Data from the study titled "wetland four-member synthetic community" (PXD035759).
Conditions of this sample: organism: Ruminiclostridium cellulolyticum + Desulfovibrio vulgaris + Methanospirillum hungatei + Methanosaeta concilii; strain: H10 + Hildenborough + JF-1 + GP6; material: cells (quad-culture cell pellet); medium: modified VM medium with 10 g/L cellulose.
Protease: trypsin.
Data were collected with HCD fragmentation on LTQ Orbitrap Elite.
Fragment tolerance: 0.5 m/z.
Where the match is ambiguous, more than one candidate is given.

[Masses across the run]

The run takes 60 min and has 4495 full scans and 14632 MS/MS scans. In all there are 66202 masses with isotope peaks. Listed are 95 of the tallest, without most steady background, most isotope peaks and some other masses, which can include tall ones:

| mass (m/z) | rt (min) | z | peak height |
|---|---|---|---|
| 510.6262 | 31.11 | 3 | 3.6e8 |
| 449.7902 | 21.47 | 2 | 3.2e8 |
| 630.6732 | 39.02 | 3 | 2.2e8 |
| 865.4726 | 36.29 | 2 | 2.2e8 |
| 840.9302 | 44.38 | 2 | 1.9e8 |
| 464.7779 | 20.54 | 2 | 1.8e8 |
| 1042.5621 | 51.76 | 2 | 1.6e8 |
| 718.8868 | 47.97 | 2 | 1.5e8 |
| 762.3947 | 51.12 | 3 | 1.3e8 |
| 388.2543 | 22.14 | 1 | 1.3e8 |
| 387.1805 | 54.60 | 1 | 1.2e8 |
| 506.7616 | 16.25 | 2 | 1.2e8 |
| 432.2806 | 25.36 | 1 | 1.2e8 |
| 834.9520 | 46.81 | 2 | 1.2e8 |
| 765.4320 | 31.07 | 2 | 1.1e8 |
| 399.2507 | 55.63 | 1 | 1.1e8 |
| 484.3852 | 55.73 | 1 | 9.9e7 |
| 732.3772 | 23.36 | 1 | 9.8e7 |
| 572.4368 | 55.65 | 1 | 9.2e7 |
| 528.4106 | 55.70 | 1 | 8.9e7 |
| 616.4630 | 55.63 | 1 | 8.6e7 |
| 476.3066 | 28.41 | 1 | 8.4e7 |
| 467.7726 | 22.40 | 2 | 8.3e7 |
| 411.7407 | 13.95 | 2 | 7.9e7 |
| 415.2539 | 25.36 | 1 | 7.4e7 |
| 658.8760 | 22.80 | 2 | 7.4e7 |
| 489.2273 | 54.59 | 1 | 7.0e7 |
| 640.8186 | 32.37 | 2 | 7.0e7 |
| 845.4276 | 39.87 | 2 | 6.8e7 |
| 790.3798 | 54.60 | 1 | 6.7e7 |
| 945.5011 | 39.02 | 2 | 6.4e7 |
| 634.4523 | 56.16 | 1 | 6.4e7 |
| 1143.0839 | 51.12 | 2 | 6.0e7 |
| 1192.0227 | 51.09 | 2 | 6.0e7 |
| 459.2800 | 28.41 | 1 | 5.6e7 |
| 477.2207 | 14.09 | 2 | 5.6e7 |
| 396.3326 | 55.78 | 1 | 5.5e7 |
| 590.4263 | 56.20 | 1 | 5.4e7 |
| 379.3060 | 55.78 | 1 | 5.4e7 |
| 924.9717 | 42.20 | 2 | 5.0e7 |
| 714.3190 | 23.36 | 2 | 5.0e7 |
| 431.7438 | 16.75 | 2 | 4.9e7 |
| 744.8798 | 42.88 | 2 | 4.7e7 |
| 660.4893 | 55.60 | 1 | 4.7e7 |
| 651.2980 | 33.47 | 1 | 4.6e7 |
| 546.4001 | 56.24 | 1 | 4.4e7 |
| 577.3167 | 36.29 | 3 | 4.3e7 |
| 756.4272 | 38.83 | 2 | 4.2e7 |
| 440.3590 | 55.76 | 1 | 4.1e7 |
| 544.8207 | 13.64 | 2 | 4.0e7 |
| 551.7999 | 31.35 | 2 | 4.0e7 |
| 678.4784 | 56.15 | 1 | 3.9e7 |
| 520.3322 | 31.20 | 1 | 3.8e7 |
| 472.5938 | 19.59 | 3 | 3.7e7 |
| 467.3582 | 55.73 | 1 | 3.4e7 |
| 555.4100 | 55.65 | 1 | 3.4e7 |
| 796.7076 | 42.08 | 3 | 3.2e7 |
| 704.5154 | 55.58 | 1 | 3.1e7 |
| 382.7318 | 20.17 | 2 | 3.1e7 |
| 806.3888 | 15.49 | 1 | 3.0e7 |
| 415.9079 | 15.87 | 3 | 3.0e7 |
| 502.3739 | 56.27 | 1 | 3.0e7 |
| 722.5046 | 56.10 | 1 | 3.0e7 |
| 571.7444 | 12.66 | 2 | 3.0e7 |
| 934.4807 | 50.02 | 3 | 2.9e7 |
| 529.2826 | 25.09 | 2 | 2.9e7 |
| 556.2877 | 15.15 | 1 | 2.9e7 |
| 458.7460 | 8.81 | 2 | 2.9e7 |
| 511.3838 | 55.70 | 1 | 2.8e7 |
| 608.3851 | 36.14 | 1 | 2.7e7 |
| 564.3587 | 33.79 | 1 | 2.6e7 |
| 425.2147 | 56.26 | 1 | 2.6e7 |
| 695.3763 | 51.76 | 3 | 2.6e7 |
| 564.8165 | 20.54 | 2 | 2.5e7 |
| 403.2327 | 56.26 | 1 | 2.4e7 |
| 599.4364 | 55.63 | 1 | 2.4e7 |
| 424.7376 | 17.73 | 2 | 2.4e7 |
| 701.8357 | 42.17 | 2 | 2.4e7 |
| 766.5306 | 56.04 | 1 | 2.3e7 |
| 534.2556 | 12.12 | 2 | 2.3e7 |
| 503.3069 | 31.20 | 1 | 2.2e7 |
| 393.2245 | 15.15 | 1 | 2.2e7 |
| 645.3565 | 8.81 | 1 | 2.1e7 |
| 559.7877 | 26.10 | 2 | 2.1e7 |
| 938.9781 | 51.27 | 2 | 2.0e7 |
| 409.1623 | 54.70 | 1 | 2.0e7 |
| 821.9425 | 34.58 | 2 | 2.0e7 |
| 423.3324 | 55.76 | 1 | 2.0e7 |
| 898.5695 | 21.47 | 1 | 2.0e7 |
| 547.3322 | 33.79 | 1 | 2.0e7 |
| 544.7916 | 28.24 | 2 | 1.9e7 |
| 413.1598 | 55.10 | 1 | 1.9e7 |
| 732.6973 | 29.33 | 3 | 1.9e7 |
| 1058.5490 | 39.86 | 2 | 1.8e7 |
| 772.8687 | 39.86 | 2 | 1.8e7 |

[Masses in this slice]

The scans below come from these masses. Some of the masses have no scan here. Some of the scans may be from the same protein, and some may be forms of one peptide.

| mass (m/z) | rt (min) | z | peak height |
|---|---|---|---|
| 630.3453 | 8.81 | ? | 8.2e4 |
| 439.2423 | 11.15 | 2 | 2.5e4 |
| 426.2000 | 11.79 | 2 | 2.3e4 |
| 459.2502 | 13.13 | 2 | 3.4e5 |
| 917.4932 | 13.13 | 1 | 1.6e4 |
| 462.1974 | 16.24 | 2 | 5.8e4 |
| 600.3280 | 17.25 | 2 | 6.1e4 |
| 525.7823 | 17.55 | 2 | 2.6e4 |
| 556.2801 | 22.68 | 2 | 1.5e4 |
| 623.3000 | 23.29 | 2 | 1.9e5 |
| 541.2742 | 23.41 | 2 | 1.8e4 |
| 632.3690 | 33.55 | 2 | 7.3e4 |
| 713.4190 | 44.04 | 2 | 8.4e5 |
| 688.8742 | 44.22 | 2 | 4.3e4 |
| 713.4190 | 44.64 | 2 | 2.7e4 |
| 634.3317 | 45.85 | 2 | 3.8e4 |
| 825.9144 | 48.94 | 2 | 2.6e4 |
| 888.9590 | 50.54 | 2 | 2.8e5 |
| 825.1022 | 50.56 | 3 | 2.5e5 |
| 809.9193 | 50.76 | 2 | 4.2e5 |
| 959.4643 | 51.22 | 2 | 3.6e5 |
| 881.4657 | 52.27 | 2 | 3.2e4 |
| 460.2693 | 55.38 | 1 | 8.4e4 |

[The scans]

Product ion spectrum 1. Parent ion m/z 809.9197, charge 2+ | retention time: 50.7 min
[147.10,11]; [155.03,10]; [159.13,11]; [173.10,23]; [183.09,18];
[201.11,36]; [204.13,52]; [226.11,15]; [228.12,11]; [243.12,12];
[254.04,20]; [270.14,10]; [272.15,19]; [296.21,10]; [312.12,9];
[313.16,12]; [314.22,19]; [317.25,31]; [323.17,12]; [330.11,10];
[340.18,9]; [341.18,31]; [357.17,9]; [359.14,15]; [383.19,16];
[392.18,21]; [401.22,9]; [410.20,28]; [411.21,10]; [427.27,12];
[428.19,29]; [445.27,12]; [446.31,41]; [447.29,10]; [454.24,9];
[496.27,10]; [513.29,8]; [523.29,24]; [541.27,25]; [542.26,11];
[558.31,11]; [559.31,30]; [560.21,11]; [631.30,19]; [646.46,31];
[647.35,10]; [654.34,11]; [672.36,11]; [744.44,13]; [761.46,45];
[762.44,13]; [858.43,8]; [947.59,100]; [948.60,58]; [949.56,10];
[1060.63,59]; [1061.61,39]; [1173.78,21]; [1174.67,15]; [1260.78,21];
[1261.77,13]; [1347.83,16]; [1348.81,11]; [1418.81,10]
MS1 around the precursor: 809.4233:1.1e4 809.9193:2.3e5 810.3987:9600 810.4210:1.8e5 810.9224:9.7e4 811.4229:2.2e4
Assignments: 147.10 [y1 +K]; 204.13 [y2 +G]; 317.25 [y3 +I]; 446.31 [y4 +E]; 646.46 [y6 +SI]; 761.46 [y7 +D]; 947.59 [y8 +W]; 1060.63 [y9 +I]; 1173.78 [y10 +L]; 1260.78 [y11 +S]; 1347.83 [y12 +S]; 1418.81 [y13 +A]; 201.11 [b2 +EA]; 272.15 [b3 +A]; 359.14 [b4 +S]; 672.36 [b7 +SLI]; 858.43 [b8 +W]; 744.44 [y7-NH3]; 183.09 [b2-H2O]; 341.18 [b4-H2O]; 428.19 [b5-H2O]; 541.27 [b6-H2O]; 654.34 [b7-H2O]; 173.10 [a2]; 559.31 [b6 or y5]; 159.13 [W immonium]; 447.29 [y4 13C]; 542.26 [b6-H2O 13C]; 647.35 [y6 13C]; 762.44 [y7 13C]; 948.60 [y8 13C]; 1061.61 [y9 13C]; 1174.67 [y10 13C]; 1261.77 [y11 13C]; 1348.81 [y12 13C]
Candidates, best first:
#1 EAASSLIWDSIEIGK [99%]

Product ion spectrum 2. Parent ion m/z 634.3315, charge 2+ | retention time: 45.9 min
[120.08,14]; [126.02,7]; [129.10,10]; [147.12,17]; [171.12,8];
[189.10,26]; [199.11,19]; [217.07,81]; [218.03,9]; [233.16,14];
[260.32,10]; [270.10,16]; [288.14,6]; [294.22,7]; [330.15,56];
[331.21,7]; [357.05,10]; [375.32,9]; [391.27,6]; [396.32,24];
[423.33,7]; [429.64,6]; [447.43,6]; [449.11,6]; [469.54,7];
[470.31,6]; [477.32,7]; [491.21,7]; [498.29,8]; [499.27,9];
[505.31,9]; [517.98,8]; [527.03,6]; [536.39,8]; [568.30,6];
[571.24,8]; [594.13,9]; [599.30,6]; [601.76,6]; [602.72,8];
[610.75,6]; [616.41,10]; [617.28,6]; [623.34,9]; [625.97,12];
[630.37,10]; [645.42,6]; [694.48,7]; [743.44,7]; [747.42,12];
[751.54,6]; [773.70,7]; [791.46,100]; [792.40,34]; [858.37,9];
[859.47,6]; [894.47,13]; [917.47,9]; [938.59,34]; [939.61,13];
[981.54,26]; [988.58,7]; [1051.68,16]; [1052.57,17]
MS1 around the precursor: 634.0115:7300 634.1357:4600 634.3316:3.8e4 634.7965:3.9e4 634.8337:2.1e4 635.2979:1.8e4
Assignments: 147.12 [y1 +K]; 294.22 [y2 +F]; 423.33 [y3 +E]; 536.39 [y4 +I]; 623.34 [y5 +S]; 694.48 [y6 +A]; 791.46 [y7 +P]; 396.32 [y7²⁺]; 938.59 [y8 +F]; 1051.68 [y9 +L]; 217.07 [b2 +SE]; 330.15 [b3 +L]; 477.32 [b4 +F]; 645.42 [b6 +PA]; 129.10 [y1-H2O]; 199.11 [b2-H2O]; 189.10 [a2]; 120.08 [F immonium]; 792.40 [y7 13C]; 939.61 [y8 13C]
Candidates, best first:
#1 SELFPASIEFK [99%]

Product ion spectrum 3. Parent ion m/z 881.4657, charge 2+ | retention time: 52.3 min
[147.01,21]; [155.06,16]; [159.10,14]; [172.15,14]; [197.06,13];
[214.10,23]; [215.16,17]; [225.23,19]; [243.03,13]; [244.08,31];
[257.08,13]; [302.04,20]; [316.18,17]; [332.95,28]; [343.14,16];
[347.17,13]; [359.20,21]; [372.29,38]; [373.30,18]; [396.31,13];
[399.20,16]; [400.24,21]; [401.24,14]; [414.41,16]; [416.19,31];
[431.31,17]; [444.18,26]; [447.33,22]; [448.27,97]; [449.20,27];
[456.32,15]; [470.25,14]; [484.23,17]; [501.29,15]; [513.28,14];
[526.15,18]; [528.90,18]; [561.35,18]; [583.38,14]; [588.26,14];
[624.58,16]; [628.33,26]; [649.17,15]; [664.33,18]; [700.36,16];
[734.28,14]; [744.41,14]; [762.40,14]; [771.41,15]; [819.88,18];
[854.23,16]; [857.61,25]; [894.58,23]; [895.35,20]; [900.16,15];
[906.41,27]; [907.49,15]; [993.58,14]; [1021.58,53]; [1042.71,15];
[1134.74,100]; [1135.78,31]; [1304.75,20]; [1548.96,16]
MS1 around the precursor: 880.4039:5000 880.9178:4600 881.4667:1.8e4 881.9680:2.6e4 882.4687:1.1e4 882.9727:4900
Assignments: 147.01 [y1 +K]; 444.18 [y4 +ALL]; 906.41 [y8]; 1021.58 [y9 +D]; 1134.74 [y10 +I]; 624.58 [y11²⁺ +I]; 1304.75 [y12 +G]; 1548.96 [y14 +ED]; 214.10 [b2 +VN]; 343.14 [b3 +E]; 628.33 [b6 +DGI]; 197.06 [b2-NH3]; 907.49 [y8 13C]; 1135.78 [y10 13C]
Candidates, best first:
#1 VNEDGIIDSIDFALLK [99%]

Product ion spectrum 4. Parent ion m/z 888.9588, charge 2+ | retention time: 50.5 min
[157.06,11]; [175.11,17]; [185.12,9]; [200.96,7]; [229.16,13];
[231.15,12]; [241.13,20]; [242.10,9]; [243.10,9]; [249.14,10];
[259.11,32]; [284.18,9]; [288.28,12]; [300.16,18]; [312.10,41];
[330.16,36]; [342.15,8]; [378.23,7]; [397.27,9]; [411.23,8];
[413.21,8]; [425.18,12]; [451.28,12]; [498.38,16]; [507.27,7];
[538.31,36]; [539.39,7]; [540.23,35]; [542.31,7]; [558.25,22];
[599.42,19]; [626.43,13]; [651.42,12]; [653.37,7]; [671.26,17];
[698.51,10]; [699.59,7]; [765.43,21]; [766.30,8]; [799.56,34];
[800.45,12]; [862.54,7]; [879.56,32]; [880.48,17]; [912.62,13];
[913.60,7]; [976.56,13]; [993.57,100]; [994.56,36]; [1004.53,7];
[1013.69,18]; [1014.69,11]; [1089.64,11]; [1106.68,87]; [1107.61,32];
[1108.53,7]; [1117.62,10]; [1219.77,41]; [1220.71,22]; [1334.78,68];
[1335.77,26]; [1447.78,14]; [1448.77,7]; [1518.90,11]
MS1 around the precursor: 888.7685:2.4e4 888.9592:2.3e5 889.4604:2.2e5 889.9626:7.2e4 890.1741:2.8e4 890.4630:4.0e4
Assignments: 175.11 [y1 +R]; 288.28 [y2 +L]; 451.28 [y3 +Y]; 538.31 [y4 +S]; 651.42 [y5 +I]; 765.43 [y6 +N]; 879.56 [y7 +N]; 993.57 [y8 +N]; 1106.68 [y9 +L]; 1219.77 [y10 +L]; 1334.78 [y11 +D]; 1447.78 [y12 +L]; 1518.90 [y13 +A]; 259.11 [b2 +EE]; 330.16 [b3 +A]; 558.25 [b5 +LD]; 671.26 [b6 +L]; 157.06 [y1-H2O]; 862.54 [y7-NH3]; 976.56 [y8-NH3]; 1089.64 [y9-NH3]; 241.13 [b2-H2O]; 312.10 [b3-H2O]; 425.18 [b4-H2O]; 540.23 [b5-H2O]; 653.37 [b6-H2O]; 231.15 [a2]; 539.39 [y4 13C]; 766.30 [y6 13C]; 994.56 [y8 13C]; 1107.61 [y9 13C]; 1220.71 [y10 13C]; 1335.77 [y11 13C]; 1448.77 [y12 13C]
Candidates, best first:
#1 EEALDLLNNNISYLR [99%]

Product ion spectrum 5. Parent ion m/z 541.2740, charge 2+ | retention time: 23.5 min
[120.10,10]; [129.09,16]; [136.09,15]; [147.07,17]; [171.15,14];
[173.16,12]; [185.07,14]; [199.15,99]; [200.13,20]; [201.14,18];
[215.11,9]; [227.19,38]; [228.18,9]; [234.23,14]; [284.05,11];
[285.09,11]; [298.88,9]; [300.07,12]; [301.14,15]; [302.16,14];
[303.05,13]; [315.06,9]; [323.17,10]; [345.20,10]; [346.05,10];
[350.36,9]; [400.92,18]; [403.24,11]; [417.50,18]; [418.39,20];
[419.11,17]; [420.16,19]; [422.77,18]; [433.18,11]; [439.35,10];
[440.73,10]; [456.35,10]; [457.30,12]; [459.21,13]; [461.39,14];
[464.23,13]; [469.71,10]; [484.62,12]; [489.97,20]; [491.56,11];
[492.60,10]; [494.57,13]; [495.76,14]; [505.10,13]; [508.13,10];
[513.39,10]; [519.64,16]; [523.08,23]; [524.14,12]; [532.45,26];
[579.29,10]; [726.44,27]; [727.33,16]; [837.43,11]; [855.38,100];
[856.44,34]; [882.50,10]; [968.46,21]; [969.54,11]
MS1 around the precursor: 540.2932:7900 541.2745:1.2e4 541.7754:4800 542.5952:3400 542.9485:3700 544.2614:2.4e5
Assignments: 147.07 [y1 +K]; 234.23 [y2 +S]; 464.23 [y4 +TE]; 579.29 [y5 +D]; 726.44 [y6 +F]; 855.38 [y7 +E]; 968.46 [y8 +I]; 227.19 [b2 +II]; 129.09 [y1-H2O]; 345.20 [y3-H2O]; 199.15 [a2]; 532.45 [prec-H2O²⁺]; 120.10 [F immonium]; 727.33 [y6 13C]; 856.44 [y7 13C]; 969.54 [y8 13C]
Candidates, best first:
#1 IIEFDTESK [99%]

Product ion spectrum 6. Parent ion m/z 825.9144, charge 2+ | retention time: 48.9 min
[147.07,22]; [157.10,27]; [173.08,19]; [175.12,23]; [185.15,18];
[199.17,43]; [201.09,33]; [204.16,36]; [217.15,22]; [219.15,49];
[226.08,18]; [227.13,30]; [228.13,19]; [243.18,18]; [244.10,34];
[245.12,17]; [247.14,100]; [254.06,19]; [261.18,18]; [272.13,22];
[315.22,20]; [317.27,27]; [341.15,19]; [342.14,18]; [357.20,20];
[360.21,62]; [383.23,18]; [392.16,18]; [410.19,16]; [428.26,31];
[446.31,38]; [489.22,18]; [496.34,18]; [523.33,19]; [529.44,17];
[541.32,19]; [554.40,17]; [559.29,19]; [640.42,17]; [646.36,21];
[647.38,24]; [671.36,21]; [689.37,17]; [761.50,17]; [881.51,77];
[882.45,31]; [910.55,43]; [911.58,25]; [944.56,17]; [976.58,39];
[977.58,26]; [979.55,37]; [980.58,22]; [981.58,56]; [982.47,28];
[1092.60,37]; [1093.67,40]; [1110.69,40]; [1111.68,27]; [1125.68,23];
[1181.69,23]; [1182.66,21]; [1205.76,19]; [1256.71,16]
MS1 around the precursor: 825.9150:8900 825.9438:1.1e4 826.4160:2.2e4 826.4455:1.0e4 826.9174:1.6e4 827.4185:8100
Compared with scan 1, the neutral mass is about 31.99 Da heavier. The peaks in common include scan 1's b2, b3, y1, y2, y3, y4, y6 and y7. Shifted by that mass: that scan's y8 to 979.55, y9 to 1092.60, y10 to 1205.76.
Assignments: 147.07 [y1 +K]; 204.16 [y2 +G]; 317.27 [y3 +I]; 446.31 [y4 +E]; 646.36 [y6 +SI]; 761.50 [y7 +D]; 979.55 [y8 +W[Dioxidation]]; 1092.60 [y9 +I]; 1205.76 [y10 +L]; 201.09 [b2 +EA]; 272.13 [b3 +A]; 559.29 [b6 +SSL]; 341.15 [b4-H2O]; 428.26 [b5-H2O]; 541.32 [b6-H2O]; 173.08 [a2]; 244.10 [a3]; 980.58 [y8 13C]
Candidates, best first:
#1 EAASSLIW[Dioxidation]DSIEIGK [90%]

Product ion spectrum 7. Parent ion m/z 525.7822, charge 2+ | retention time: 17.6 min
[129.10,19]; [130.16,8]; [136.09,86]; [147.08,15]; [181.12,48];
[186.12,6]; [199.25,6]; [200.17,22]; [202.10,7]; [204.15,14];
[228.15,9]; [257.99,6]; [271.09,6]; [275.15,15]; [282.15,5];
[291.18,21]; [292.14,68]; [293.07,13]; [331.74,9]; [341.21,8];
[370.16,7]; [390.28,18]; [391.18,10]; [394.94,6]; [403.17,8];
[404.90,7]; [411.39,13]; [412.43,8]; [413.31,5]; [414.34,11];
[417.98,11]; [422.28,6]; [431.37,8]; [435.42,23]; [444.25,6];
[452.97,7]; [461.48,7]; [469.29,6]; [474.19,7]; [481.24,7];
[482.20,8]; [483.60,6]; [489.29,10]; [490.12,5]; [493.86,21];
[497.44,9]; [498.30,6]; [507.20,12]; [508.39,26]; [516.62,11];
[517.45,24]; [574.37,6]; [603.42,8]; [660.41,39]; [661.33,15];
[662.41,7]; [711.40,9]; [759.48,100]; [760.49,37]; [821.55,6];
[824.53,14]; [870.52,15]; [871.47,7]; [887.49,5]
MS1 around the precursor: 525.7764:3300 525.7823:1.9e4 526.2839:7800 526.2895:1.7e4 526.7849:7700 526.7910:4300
Assignments: 147.08 [y1 +K]; 204.15 [y2 +G]; 291.18 [y3 +S]; 390.28 [y4 +V]; 489.29 [y5 +V]; 603.42 [y6 +N]; 660.41 [y7 +G]; 759.48 [y8 +V]; 444.25 [y9²⁺ +Q]; 292.14 [b2 +YQ]; 391.18 [b3 +V]; 129.10 [y1-H2O]; 186.12 [y2-H2O]; 870.52 [y9-NH3]; 435.42 [y9-H2O²⁺]; 275.15 [b2-NH3]; 871.47 [y9-NH3 13C]
Candidates, best first:
#1 YQVGNVVSGK [99%]

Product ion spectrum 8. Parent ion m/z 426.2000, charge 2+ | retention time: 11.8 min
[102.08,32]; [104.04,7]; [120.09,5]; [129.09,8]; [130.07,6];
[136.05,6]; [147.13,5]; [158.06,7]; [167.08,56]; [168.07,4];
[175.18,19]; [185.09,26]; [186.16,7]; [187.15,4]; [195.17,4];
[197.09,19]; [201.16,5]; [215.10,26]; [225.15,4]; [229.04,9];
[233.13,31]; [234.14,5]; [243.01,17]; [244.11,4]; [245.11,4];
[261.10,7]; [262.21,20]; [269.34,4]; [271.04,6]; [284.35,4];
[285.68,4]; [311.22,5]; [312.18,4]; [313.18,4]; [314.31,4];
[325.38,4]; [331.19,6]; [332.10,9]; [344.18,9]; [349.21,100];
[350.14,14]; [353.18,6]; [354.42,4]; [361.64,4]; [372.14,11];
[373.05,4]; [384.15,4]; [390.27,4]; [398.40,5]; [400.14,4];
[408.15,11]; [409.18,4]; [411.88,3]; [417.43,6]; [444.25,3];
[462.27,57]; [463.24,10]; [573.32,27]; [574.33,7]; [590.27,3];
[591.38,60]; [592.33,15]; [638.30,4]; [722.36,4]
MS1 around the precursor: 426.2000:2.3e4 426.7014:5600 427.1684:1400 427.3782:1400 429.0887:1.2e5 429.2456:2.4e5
Assignments: 175.18 [y1 +R]; 262.21 [y2 +S]; 349.21 [y3 +S]; 462.27 [y4 +I]; 591.38 [y5 +E]; 722.36 [y6 +M]; 261.10 [b2 +EM]; 390.27 [b3 +E]; 590.27 [b5 +IS]; 331.19 [y3-H2O]; 444.25 [y4-H2O]; 573.32 [y5-H2O]; 243.01 [b2-H2O]; 372.14 [b3-H2O]; 102.08 [a1]; 233.13 [a2]; 104.04 [M immonium]; 350.14 [y3 13C]; 463.24 [y4 13C]; 592.33 [y5 13C]
Candidates, best first:
#1 EMEISSR [99%]

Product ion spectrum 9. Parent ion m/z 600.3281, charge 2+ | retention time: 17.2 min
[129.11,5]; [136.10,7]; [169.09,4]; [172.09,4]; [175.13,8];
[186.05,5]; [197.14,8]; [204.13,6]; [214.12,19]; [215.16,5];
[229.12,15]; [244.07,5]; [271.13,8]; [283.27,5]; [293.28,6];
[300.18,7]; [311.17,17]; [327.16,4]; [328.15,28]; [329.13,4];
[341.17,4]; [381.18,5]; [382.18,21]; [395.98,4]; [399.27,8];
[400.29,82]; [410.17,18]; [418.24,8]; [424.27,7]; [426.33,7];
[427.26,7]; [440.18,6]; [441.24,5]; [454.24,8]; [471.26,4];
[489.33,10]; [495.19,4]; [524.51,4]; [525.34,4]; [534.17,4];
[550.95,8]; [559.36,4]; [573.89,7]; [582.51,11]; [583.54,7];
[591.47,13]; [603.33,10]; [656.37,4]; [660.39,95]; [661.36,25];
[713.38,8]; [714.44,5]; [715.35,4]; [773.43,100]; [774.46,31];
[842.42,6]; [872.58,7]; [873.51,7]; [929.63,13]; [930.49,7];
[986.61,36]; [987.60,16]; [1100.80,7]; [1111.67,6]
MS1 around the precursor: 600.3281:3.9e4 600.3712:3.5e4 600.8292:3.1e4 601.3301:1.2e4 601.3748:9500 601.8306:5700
Assignments: 175.13 [y1 +R]; 418.24 [y4 +SGV]; 489.33 [y5 +A]; 603.33 [y6 +N]; 660.39 [y7 +G]; 773.43 [y8 +I]; 872.58 [y9 +V]; 929.63 [y10 +G]; 986.61 [y11 +G]; 550.95 [y12²⁺ +N]; 214.12 [b2 +VN]; 271.13 [b3 +G]; 328.15 [b4 +G]; 427.26 [b5 +V]; 400.29 [y4-H2O]; 471.26 [y5-H2O]; 197.14 [b2-NH3]; 311.17 [b4-NH3]; 410.17 [b5-NH3]; 186.05 [a2]; 300.18 [a4]; 399.27 [a5]; 591.47 [prec-H2O²⁺]; 661.36 [y7 13C]; 774.46 [y8 13C]; 930.49 [y10 13C]; 987.60 [y11 13C]
Candidates, best first:
#1 VNGGVIGNASGVR [99%]

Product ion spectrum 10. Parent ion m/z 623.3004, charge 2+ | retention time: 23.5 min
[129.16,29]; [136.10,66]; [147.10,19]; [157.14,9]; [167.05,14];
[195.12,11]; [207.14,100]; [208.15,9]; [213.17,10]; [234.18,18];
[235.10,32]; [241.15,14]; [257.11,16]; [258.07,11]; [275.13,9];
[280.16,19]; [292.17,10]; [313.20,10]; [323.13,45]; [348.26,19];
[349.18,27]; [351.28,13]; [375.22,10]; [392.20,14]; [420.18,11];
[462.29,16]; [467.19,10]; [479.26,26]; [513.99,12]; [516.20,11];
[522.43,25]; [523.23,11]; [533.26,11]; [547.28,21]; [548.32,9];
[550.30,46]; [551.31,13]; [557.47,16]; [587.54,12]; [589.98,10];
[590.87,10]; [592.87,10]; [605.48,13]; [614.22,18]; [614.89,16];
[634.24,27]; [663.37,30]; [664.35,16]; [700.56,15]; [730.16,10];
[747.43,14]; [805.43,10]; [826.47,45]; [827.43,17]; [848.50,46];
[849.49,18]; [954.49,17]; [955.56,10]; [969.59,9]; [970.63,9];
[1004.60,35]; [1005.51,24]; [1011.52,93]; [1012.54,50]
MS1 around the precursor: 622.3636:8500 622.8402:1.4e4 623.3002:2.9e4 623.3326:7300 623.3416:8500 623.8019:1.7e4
Assignments: 147.10 [y1 +K]; 234.18 [y2 +S]; 348.26 [y3 +N]; 479.26 [y4 +M]; 550.30 [y5 +A]; 663.37 [y6 +I]; 826.47 [y7 +Y]; 954.49 [y9 +GA]; 1011.52 [y10 +G]; 235.10 [b2 +AY]; 292.17 [b3 +G]; 349.18 [b4 +G]; 420.18 [b5 +A]; 129.16 [y1-H2O]; 533.26 [y5-NH3]; 207.14 [a2]; 392.20 [a5]; 614.22 [prec-H2O²⁺]; 136.10 [Y immonium]; 551.31 [y5 13C]; 664.35 [y6 13C]; 827.43 [y7 13C]; 955.56 [y9 13C]
Candidates, best first:
#1 AYGGAYIAMNSK [99%]

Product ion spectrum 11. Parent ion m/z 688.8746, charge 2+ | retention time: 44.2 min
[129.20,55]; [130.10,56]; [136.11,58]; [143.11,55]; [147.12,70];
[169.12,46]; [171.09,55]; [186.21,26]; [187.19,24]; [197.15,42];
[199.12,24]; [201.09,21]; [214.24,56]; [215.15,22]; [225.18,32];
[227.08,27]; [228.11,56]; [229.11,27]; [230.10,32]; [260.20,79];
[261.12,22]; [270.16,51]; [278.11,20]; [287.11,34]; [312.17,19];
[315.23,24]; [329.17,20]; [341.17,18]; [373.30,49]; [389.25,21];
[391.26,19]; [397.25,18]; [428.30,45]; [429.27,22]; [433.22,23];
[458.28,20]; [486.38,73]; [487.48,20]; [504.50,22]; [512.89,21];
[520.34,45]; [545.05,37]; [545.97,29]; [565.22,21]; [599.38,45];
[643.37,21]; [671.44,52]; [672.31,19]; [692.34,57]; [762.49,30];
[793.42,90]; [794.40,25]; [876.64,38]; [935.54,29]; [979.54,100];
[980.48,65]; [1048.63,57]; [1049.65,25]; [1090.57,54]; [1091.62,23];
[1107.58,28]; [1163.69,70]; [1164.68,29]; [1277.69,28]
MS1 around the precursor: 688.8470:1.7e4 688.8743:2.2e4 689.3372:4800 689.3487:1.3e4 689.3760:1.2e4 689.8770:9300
Assignments: 147.12 [y1 +K]; 260.20 [y2 +L]; 373.30 [y3 +L]; 486.38 [y4 +L]; 599.38 [y5 +I]; 762.49 [y6 +Y]; 876.64 [y7 +N]; 1048.63 [y9 +GD]; 1163.69 [y10 +D]; 1277.69 [y11 +N]; 214.24 [b2 +VN]; 329.17 [b3 +D]; 129.20 [y1-H2O]; 197.15 [b2-NH3]; 312.17 [b3-NH3]; 186.21 [a2]; 136.11 [Y immonium]; 487.48 [y4 13C]; 1049.65 [y9 13C]; 1164.68 [y10 13C]
Candidates, best first:
#1 VNDGDNYILLLK [99%]

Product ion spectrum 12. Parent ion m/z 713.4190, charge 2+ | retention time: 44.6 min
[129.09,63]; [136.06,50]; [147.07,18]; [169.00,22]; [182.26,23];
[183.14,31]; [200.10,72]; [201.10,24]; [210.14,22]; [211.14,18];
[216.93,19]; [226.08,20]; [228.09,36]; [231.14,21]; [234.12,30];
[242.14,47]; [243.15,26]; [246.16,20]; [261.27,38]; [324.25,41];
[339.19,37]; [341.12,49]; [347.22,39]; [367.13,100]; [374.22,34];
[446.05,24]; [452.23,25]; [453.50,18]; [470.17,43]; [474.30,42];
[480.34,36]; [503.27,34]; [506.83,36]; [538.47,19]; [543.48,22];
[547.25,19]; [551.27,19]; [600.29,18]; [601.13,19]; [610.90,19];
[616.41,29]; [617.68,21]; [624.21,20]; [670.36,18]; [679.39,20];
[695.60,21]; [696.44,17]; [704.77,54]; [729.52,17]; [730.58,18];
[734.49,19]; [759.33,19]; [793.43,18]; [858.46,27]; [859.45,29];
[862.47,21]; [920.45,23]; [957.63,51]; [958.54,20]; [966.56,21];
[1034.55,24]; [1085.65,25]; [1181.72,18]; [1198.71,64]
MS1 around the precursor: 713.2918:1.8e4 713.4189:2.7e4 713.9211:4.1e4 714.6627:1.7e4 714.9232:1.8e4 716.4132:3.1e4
Assignments: 147.07 [y1 +K]; 261.27 [y2 +N]; 374.22 [y3 +L]; 503.27 [y4 +E]; 616.41 [y5 +I]; 729.52 [y6 +I]; 858.46 [y7 +E]; 957.63 [y8 +V]; 1085.65 [y9 +Q]; 543.48 [y9²⁺]; 1198.71 [y10 +L]; 228.09 [b2 +QV]; 341.12 [b3 +L]; 129.09 [y1-H2O]; 210.14 [b2-H2O]; 324.25 [b3-NH3]; 452.23 [b4-NH3]; 551.27 [b5-NH3]; 679.39 [b6-H2O]; 793.43 [b7-NH3]; 1034.55 [b9-H2O]; 200.10 [a2]; 704.77 [prec-H2O²⁺]; 958.54 [y8 13C]
Candidates, best first:
#1 QVLQVEIIELNK [99%]

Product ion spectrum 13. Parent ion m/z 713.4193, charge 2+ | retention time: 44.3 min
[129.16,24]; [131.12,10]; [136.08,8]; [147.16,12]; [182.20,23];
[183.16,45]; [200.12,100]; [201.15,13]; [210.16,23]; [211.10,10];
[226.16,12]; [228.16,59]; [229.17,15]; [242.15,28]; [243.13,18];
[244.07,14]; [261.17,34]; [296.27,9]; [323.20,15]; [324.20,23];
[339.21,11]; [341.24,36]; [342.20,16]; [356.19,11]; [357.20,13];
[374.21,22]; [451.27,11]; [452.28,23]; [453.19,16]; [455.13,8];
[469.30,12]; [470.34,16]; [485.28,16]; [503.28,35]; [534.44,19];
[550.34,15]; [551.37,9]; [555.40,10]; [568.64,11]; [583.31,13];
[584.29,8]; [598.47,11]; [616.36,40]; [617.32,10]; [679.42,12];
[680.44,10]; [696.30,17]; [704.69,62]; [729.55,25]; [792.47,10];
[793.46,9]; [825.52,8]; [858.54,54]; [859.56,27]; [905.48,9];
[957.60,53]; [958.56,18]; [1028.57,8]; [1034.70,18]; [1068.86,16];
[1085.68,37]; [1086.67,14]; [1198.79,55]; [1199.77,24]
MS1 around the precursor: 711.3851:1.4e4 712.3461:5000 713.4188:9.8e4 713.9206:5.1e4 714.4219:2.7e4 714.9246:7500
The same precursor as scan 12 and at about the same time. The peaks in common include that scan's y3, y4, y5, y6, y7, y8, y9 and y10.
Assignments: 147.16 [y1 +K]; 261.17 [y2 +N]; 374.21 [y3 +L]; 503.28 [y4 +E]; 616.36 [y5 +I]; 729.55 [y6 +I]; 858.54 [y7 +E]; 957.60 [y8 +V]; 1085.68 [y9 +Q]; 1198.79 [y10 +L]; 228.16 [b2 +QV]; 341.24 [b3 +L]; 469.30 [b4 +Q]; 129.16 [y1-H2O]; 357.20 [y3-NH3]; 485.28 [y4-H2O]; 210.16 [b2-H2O]; 323.20 [b3-H2O]; 324.20 [b3-NH3]; 451.27 [b4-H2O]; 452.28 [b4-NH3]; 550.34 [b5-H2O]; 679.42 [b6-H2O]; 792.47 [b7-H2O]; 905.48 [b8-H2O]; 1034.70 [b9-H2O]; 200.12 [a2]; 356.19 [y3-H2O or y6-H2O²⁺]; 704.69 [prec-H2O²⁺]; 617.32 [y5 13C]; 859.56 [y7 13C]; 958.56 [y8 13C]; 1086.67 [y9 13C]; 1199.77 [y10 13C]
Candidates, best first:
#1 QVLQVEIIELNK [99%]

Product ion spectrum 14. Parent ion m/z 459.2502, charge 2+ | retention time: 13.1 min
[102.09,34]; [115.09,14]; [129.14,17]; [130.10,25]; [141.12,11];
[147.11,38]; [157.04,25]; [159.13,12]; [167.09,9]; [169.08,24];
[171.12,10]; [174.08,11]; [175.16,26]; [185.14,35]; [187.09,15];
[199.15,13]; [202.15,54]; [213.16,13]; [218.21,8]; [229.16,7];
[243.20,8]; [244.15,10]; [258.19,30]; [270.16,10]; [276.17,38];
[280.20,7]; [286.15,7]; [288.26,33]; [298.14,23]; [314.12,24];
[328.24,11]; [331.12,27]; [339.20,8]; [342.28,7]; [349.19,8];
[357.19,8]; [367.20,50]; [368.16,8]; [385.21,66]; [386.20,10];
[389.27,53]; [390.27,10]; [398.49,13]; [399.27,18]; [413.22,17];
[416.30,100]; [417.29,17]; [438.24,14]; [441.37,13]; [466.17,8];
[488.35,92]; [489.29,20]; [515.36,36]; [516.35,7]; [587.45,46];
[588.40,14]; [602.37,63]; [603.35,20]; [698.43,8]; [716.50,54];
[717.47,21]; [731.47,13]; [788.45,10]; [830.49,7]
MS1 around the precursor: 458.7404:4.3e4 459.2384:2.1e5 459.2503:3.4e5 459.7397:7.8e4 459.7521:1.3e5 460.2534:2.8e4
Assignments: 147.11 [y1 +K]; 276.17 [y2 +E]; 389.27 [y3 +L]; 488.35 [y4 +V]; 587.45 [y5 +V]; 716.50 [y6 +E]; 830.49 [y7 +N]; 202.15 [b2 +SN]; 331.12 [b3 +E]; 129.14 [y1-H2O]; 130.10 [y1-NH3]; 258.19 [y2-H2O]; 698.43 [y6-H2O]; 185.14 [b2-NH3]; 314.12 [b3-NH3]; 413.22 [b4-NH3]; 174.08 [a2]; 390.27 [y3 13C]; 489.29 [y4 13C]; 588.40 [y5 13C]; 717.47 [y6 13C]
Candidates, best first:
#1 SNEVVLEK [99%]

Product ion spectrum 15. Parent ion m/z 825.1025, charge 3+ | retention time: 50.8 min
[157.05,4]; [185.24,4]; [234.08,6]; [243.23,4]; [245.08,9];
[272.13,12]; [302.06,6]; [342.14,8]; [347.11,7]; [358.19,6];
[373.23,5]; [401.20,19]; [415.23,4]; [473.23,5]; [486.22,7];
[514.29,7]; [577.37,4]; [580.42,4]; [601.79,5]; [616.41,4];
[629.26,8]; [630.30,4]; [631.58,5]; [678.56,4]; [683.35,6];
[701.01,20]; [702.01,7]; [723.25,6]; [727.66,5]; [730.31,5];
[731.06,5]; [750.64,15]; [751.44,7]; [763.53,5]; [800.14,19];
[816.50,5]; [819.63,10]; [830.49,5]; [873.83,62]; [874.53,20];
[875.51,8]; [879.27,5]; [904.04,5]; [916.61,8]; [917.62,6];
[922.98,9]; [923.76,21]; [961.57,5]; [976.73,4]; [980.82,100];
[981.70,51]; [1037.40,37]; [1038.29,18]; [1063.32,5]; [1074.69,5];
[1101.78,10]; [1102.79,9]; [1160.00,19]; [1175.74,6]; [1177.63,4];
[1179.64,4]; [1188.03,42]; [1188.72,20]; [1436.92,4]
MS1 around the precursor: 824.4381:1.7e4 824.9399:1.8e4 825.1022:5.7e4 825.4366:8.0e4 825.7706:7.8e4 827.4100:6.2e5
Assignments: 234.08 [y2 +SK]; 347.11 [y3 +L]; 916.61 [y9]; 701.01 [y13²⁺]; 750.64 [y14²⁺ +V]; 800.14 [y15²⁺ +V]; 873.83 [y16²⁺ +F]; 922.98 [y17²⁺ +V]; 980.82 [y18²⁺ +D]; 1037.40 [y19²⁺ +I]; 1101.78 [y20²⁺ +E]; 1188.03 [y22²⁺ +GD]; 157.05 [b2 +VG]; 272.13 [b3 +D]; 401.20 [b4 +E]; 514.29 [b5 +I]; 629.26 [b6 +D]; 373.23 [a4]; 630.30 [b6 13C]; 917.62 [y9 13C]
Candidates, best first:
#1 VGDEIDVFVVRVNDGEGNVLLSK [99%]

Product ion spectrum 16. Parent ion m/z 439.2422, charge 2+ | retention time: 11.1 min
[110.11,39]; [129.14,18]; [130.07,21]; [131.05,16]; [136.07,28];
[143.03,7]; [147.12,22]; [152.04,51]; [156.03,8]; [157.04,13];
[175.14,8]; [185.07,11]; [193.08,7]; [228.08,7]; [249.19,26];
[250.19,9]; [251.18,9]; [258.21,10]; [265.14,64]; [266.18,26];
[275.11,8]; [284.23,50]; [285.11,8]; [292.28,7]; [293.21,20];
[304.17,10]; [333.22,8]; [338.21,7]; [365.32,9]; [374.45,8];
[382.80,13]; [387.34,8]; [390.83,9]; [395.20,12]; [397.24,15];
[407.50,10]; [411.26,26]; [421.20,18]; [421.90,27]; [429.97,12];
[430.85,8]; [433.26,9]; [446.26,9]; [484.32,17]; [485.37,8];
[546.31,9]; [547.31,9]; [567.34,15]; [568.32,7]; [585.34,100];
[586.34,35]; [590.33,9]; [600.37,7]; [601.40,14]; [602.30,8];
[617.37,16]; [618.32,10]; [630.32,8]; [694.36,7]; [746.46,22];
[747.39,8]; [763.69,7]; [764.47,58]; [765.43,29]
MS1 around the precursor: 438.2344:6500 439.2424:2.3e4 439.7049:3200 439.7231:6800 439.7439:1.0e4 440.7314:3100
Assignments: no ion series assigned
Candidates, best first: no peptide assigned

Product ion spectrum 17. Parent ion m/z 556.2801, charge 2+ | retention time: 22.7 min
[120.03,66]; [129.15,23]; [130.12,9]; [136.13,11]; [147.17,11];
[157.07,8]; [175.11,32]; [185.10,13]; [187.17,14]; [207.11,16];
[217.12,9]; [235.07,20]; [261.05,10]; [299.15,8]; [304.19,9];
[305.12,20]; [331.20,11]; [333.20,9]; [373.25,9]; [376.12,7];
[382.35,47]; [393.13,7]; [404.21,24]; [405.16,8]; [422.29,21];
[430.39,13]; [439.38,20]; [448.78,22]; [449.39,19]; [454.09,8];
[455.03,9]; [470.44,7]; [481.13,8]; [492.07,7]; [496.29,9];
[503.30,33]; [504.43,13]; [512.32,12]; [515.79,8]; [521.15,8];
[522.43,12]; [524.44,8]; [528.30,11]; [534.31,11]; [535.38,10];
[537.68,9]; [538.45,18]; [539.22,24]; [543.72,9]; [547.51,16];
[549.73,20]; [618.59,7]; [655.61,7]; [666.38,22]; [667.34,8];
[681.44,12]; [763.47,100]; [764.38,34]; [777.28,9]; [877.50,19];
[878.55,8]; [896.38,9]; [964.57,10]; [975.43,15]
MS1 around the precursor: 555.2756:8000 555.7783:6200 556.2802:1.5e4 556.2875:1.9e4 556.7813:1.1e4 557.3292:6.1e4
Assignments: 175.11 [y1 +R]; 333.20 [y3 +AS]; 404.21 [y4 +A]; 503.30 [y5 +V]; 666.38 [y6 +Y]; 763.47 [y7 +P]; 382.35 [y7²⁺]; 877.50 [y8 +N]; 439.38 [y8²⁺]; 964.57 [y9 +S]; 235.07 [b2 +FS]; 157.07 [y1-H2O]; 217.12 [b2-H2O]; 331.20 [b3-H2O]; 207.11 [a2]; 547.51 [prec-H2O²⁺]; 136.13 [Y immonium]; 405.16 [y4 13C]; 504.43 [y5 13C]; 667.34 [y6 13C]; 764.38 [y7 13C]; 878.55 [y8 13C]
Candidates, best first:
#1 FSNPYVAASR [99%]

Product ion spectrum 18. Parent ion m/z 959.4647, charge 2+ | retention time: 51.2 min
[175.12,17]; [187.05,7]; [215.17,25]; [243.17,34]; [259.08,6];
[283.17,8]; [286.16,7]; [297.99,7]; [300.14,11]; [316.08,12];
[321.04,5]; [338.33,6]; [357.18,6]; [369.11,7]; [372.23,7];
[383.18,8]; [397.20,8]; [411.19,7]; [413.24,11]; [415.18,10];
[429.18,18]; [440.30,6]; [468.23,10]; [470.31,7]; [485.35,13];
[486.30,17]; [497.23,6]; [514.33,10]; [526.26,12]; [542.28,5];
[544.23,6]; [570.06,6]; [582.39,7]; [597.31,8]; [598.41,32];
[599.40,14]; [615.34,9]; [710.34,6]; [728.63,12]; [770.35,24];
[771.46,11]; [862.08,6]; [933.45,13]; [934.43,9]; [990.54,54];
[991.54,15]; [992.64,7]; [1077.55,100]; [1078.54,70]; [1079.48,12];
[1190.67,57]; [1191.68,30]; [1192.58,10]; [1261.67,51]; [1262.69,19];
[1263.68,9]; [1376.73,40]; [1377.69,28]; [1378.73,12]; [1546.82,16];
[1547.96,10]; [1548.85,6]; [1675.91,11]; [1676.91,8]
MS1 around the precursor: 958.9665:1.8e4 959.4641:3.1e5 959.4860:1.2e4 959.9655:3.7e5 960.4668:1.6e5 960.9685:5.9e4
Assignments: 175.12 [y1 +R]; 338.33 [y2 +Y]; 485.35 [y3 +F]; 598.41 [y4 +I]; 770.35 [y6 +GD]; 933.45 [y7 +Y]; 990.54 [y8 +G]; 1077.55 [y9 +S]; 1190.67 [y10 +L]; 1261.67 [y11 +A]; 1376.73 [y12 +D]; 1546.82 [y14 +GL]; 1675.91 [y15 +E]; 243.17 [b2 +IE]; 372.23 [b3 +E]; 429.18 [b4 +G]; 542.28 [b5 +L]; 468.23 [y3-NH3]; 411.19 [b4-H2O]; 710.34 [b7-H2O]; 215.17 [a2]; 514.33 [a5]; 599.40 [y4 13C]; 771.46 [y6 13C]; 934.43 [y7 13C]; 991.54 [y8 13C]; 1078.54 [y9 13C]; 1191.68 [y10 13C]; 1262.69 [y11 13C]; 1377.69 [y12 13C]; 1547.96 [y14 13C]; 1676.91 [y15 13C]
Candidates, best first:
#1 IEEGLDALSGYGDIFYR [99%]

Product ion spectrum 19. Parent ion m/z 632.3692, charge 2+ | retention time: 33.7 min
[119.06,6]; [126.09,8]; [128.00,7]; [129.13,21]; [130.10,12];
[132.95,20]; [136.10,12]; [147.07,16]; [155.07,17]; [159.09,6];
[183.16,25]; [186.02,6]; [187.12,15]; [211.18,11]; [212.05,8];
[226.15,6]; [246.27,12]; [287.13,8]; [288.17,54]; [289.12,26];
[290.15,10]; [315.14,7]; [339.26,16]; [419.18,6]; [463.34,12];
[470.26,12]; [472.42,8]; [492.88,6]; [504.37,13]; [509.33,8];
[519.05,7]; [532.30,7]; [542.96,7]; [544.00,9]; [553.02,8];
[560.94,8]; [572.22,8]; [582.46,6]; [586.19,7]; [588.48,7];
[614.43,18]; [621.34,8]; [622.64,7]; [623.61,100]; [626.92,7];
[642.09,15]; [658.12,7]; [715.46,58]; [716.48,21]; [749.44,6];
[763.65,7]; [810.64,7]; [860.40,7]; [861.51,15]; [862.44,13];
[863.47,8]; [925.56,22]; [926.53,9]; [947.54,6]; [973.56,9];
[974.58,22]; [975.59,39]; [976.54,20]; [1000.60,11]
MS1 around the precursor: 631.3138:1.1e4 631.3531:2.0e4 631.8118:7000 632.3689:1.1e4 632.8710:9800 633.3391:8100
Assignments: 147.07 [y1 +K]; 246.27 [y2 +V]; 715.46 [y7]; 925.56 [y9 +PI]; 463.34 [y9²⁺]; 226.15 [b2 +QP]; 339.26 [b3 +I]; 129.13 [y1-H2O]; 810.64 [y8-H2O]; 419.18 [b4-NH3]; 532.30 [b5-NH3]; 1000.60 [b10-H2O]; 623.61 [prec-H2O²⁺]; 926.53 [y9 13C]
Candidates, best first:
#1 QPIPIPSGVEVK [65%]

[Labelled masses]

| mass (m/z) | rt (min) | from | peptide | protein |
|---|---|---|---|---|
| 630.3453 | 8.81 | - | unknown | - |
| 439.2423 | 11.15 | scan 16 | unknown | - |
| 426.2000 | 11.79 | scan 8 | EMEISSR | Methyl-accepting chemotaxis sensory transducer (B8I1D9) |
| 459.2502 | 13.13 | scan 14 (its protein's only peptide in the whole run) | SNEVVLEK | Mg2 transporter protein CorA family protein (B8I3K6) (rests on one peptide) |
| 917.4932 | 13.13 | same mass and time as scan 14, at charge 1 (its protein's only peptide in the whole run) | SNEVVLEK | Mg2 transporter protein CorA family protein (B8I3K6) (rests on one peptide) |
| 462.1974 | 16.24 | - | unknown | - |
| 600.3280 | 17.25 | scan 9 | VNGGVIGNASGVR | ispH |
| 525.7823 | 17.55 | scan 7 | YQVGNVVSGK | ispH |
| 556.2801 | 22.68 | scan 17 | FSNPYVAASR | Carboxyl transferase (B8I2U6) |
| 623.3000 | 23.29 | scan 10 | AYGGAYIAMNSK | Carboxyl transferase (B8I2U6) |
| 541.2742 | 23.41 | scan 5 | IIEFDTESK | ispH |
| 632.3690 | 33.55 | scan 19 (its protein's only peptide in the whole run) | QPIPIPSGVEVK (uncertain) | rplF, if the peptide is right (rests on one peptide) |
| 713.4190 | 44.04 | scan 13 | QVLQVEIIELNK | ispH |
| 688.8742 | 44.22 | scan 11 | VNDGDNYILLLK | Glycoside hydrolase family 18 (B8I276) |
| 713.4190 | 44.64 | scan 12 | QVLQVEIIELNK | ispH |
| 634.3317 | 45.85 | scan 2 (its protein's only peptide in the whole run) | SELFPASIEFK | Diacylglycerol kinase catalytic region (B8I2A1) (rests on one peptide) |
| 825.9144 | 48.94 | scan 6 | EAASSLIW[Dioxidation]DSIEIGK | ispH |
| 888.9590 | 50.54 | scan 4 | EEALDLLNNNISYLR | Methyl-accepting chemotaxis sensory transducer (B8I1D9) |
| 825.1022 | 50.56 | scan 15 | VGDEIDVFVVRVNDGEGNVLLSK | ispH |
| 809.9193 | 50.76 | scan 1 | EAASSLIWDSIEIGK | ispH |
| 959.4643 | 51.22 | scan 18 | IEEGLDALSGYGDIFYR | Carboxyl transferase (B8I2U6) |
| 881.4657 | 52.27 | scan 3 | VNEDGIIDSIDFALLK | Glycoside hydrolase family 18 (B8I276) |
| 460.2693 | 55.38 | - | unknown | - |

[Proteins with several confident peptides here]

- Scans 1, 5, 6, 7, 9, 12, 13 and 15: 6 peptides of 4-hydroxy-3-methylbut-2-enyl diphosphate reductase (ispH, B8I2T6). These scans cover residues 348-370, 400-412, 434-445, 463-477, 558-567 and 615-623 of its 672 residues.
- Scans 3 and 11: 2 peptides of Glycoside hydrolase family 18 (Ccel_1550, B8I276). These scans cover residues 179-190 and 420-435 of its 482 residues.
- Scans 4 and 8: 2 peptides of Methyl-accepting chemotaxis sensory transducer (Ccel_1383, B8I1D9). These scans cover residues 142-156 and 551-557 of its 571 residues.
- Scans 10, 17 and 18: 3 peptides of Carboxyl transferase (Ccel_1738, B8I2U6). These scans cover residues 135-151, 403-414 and 467-476 of its 516 residues.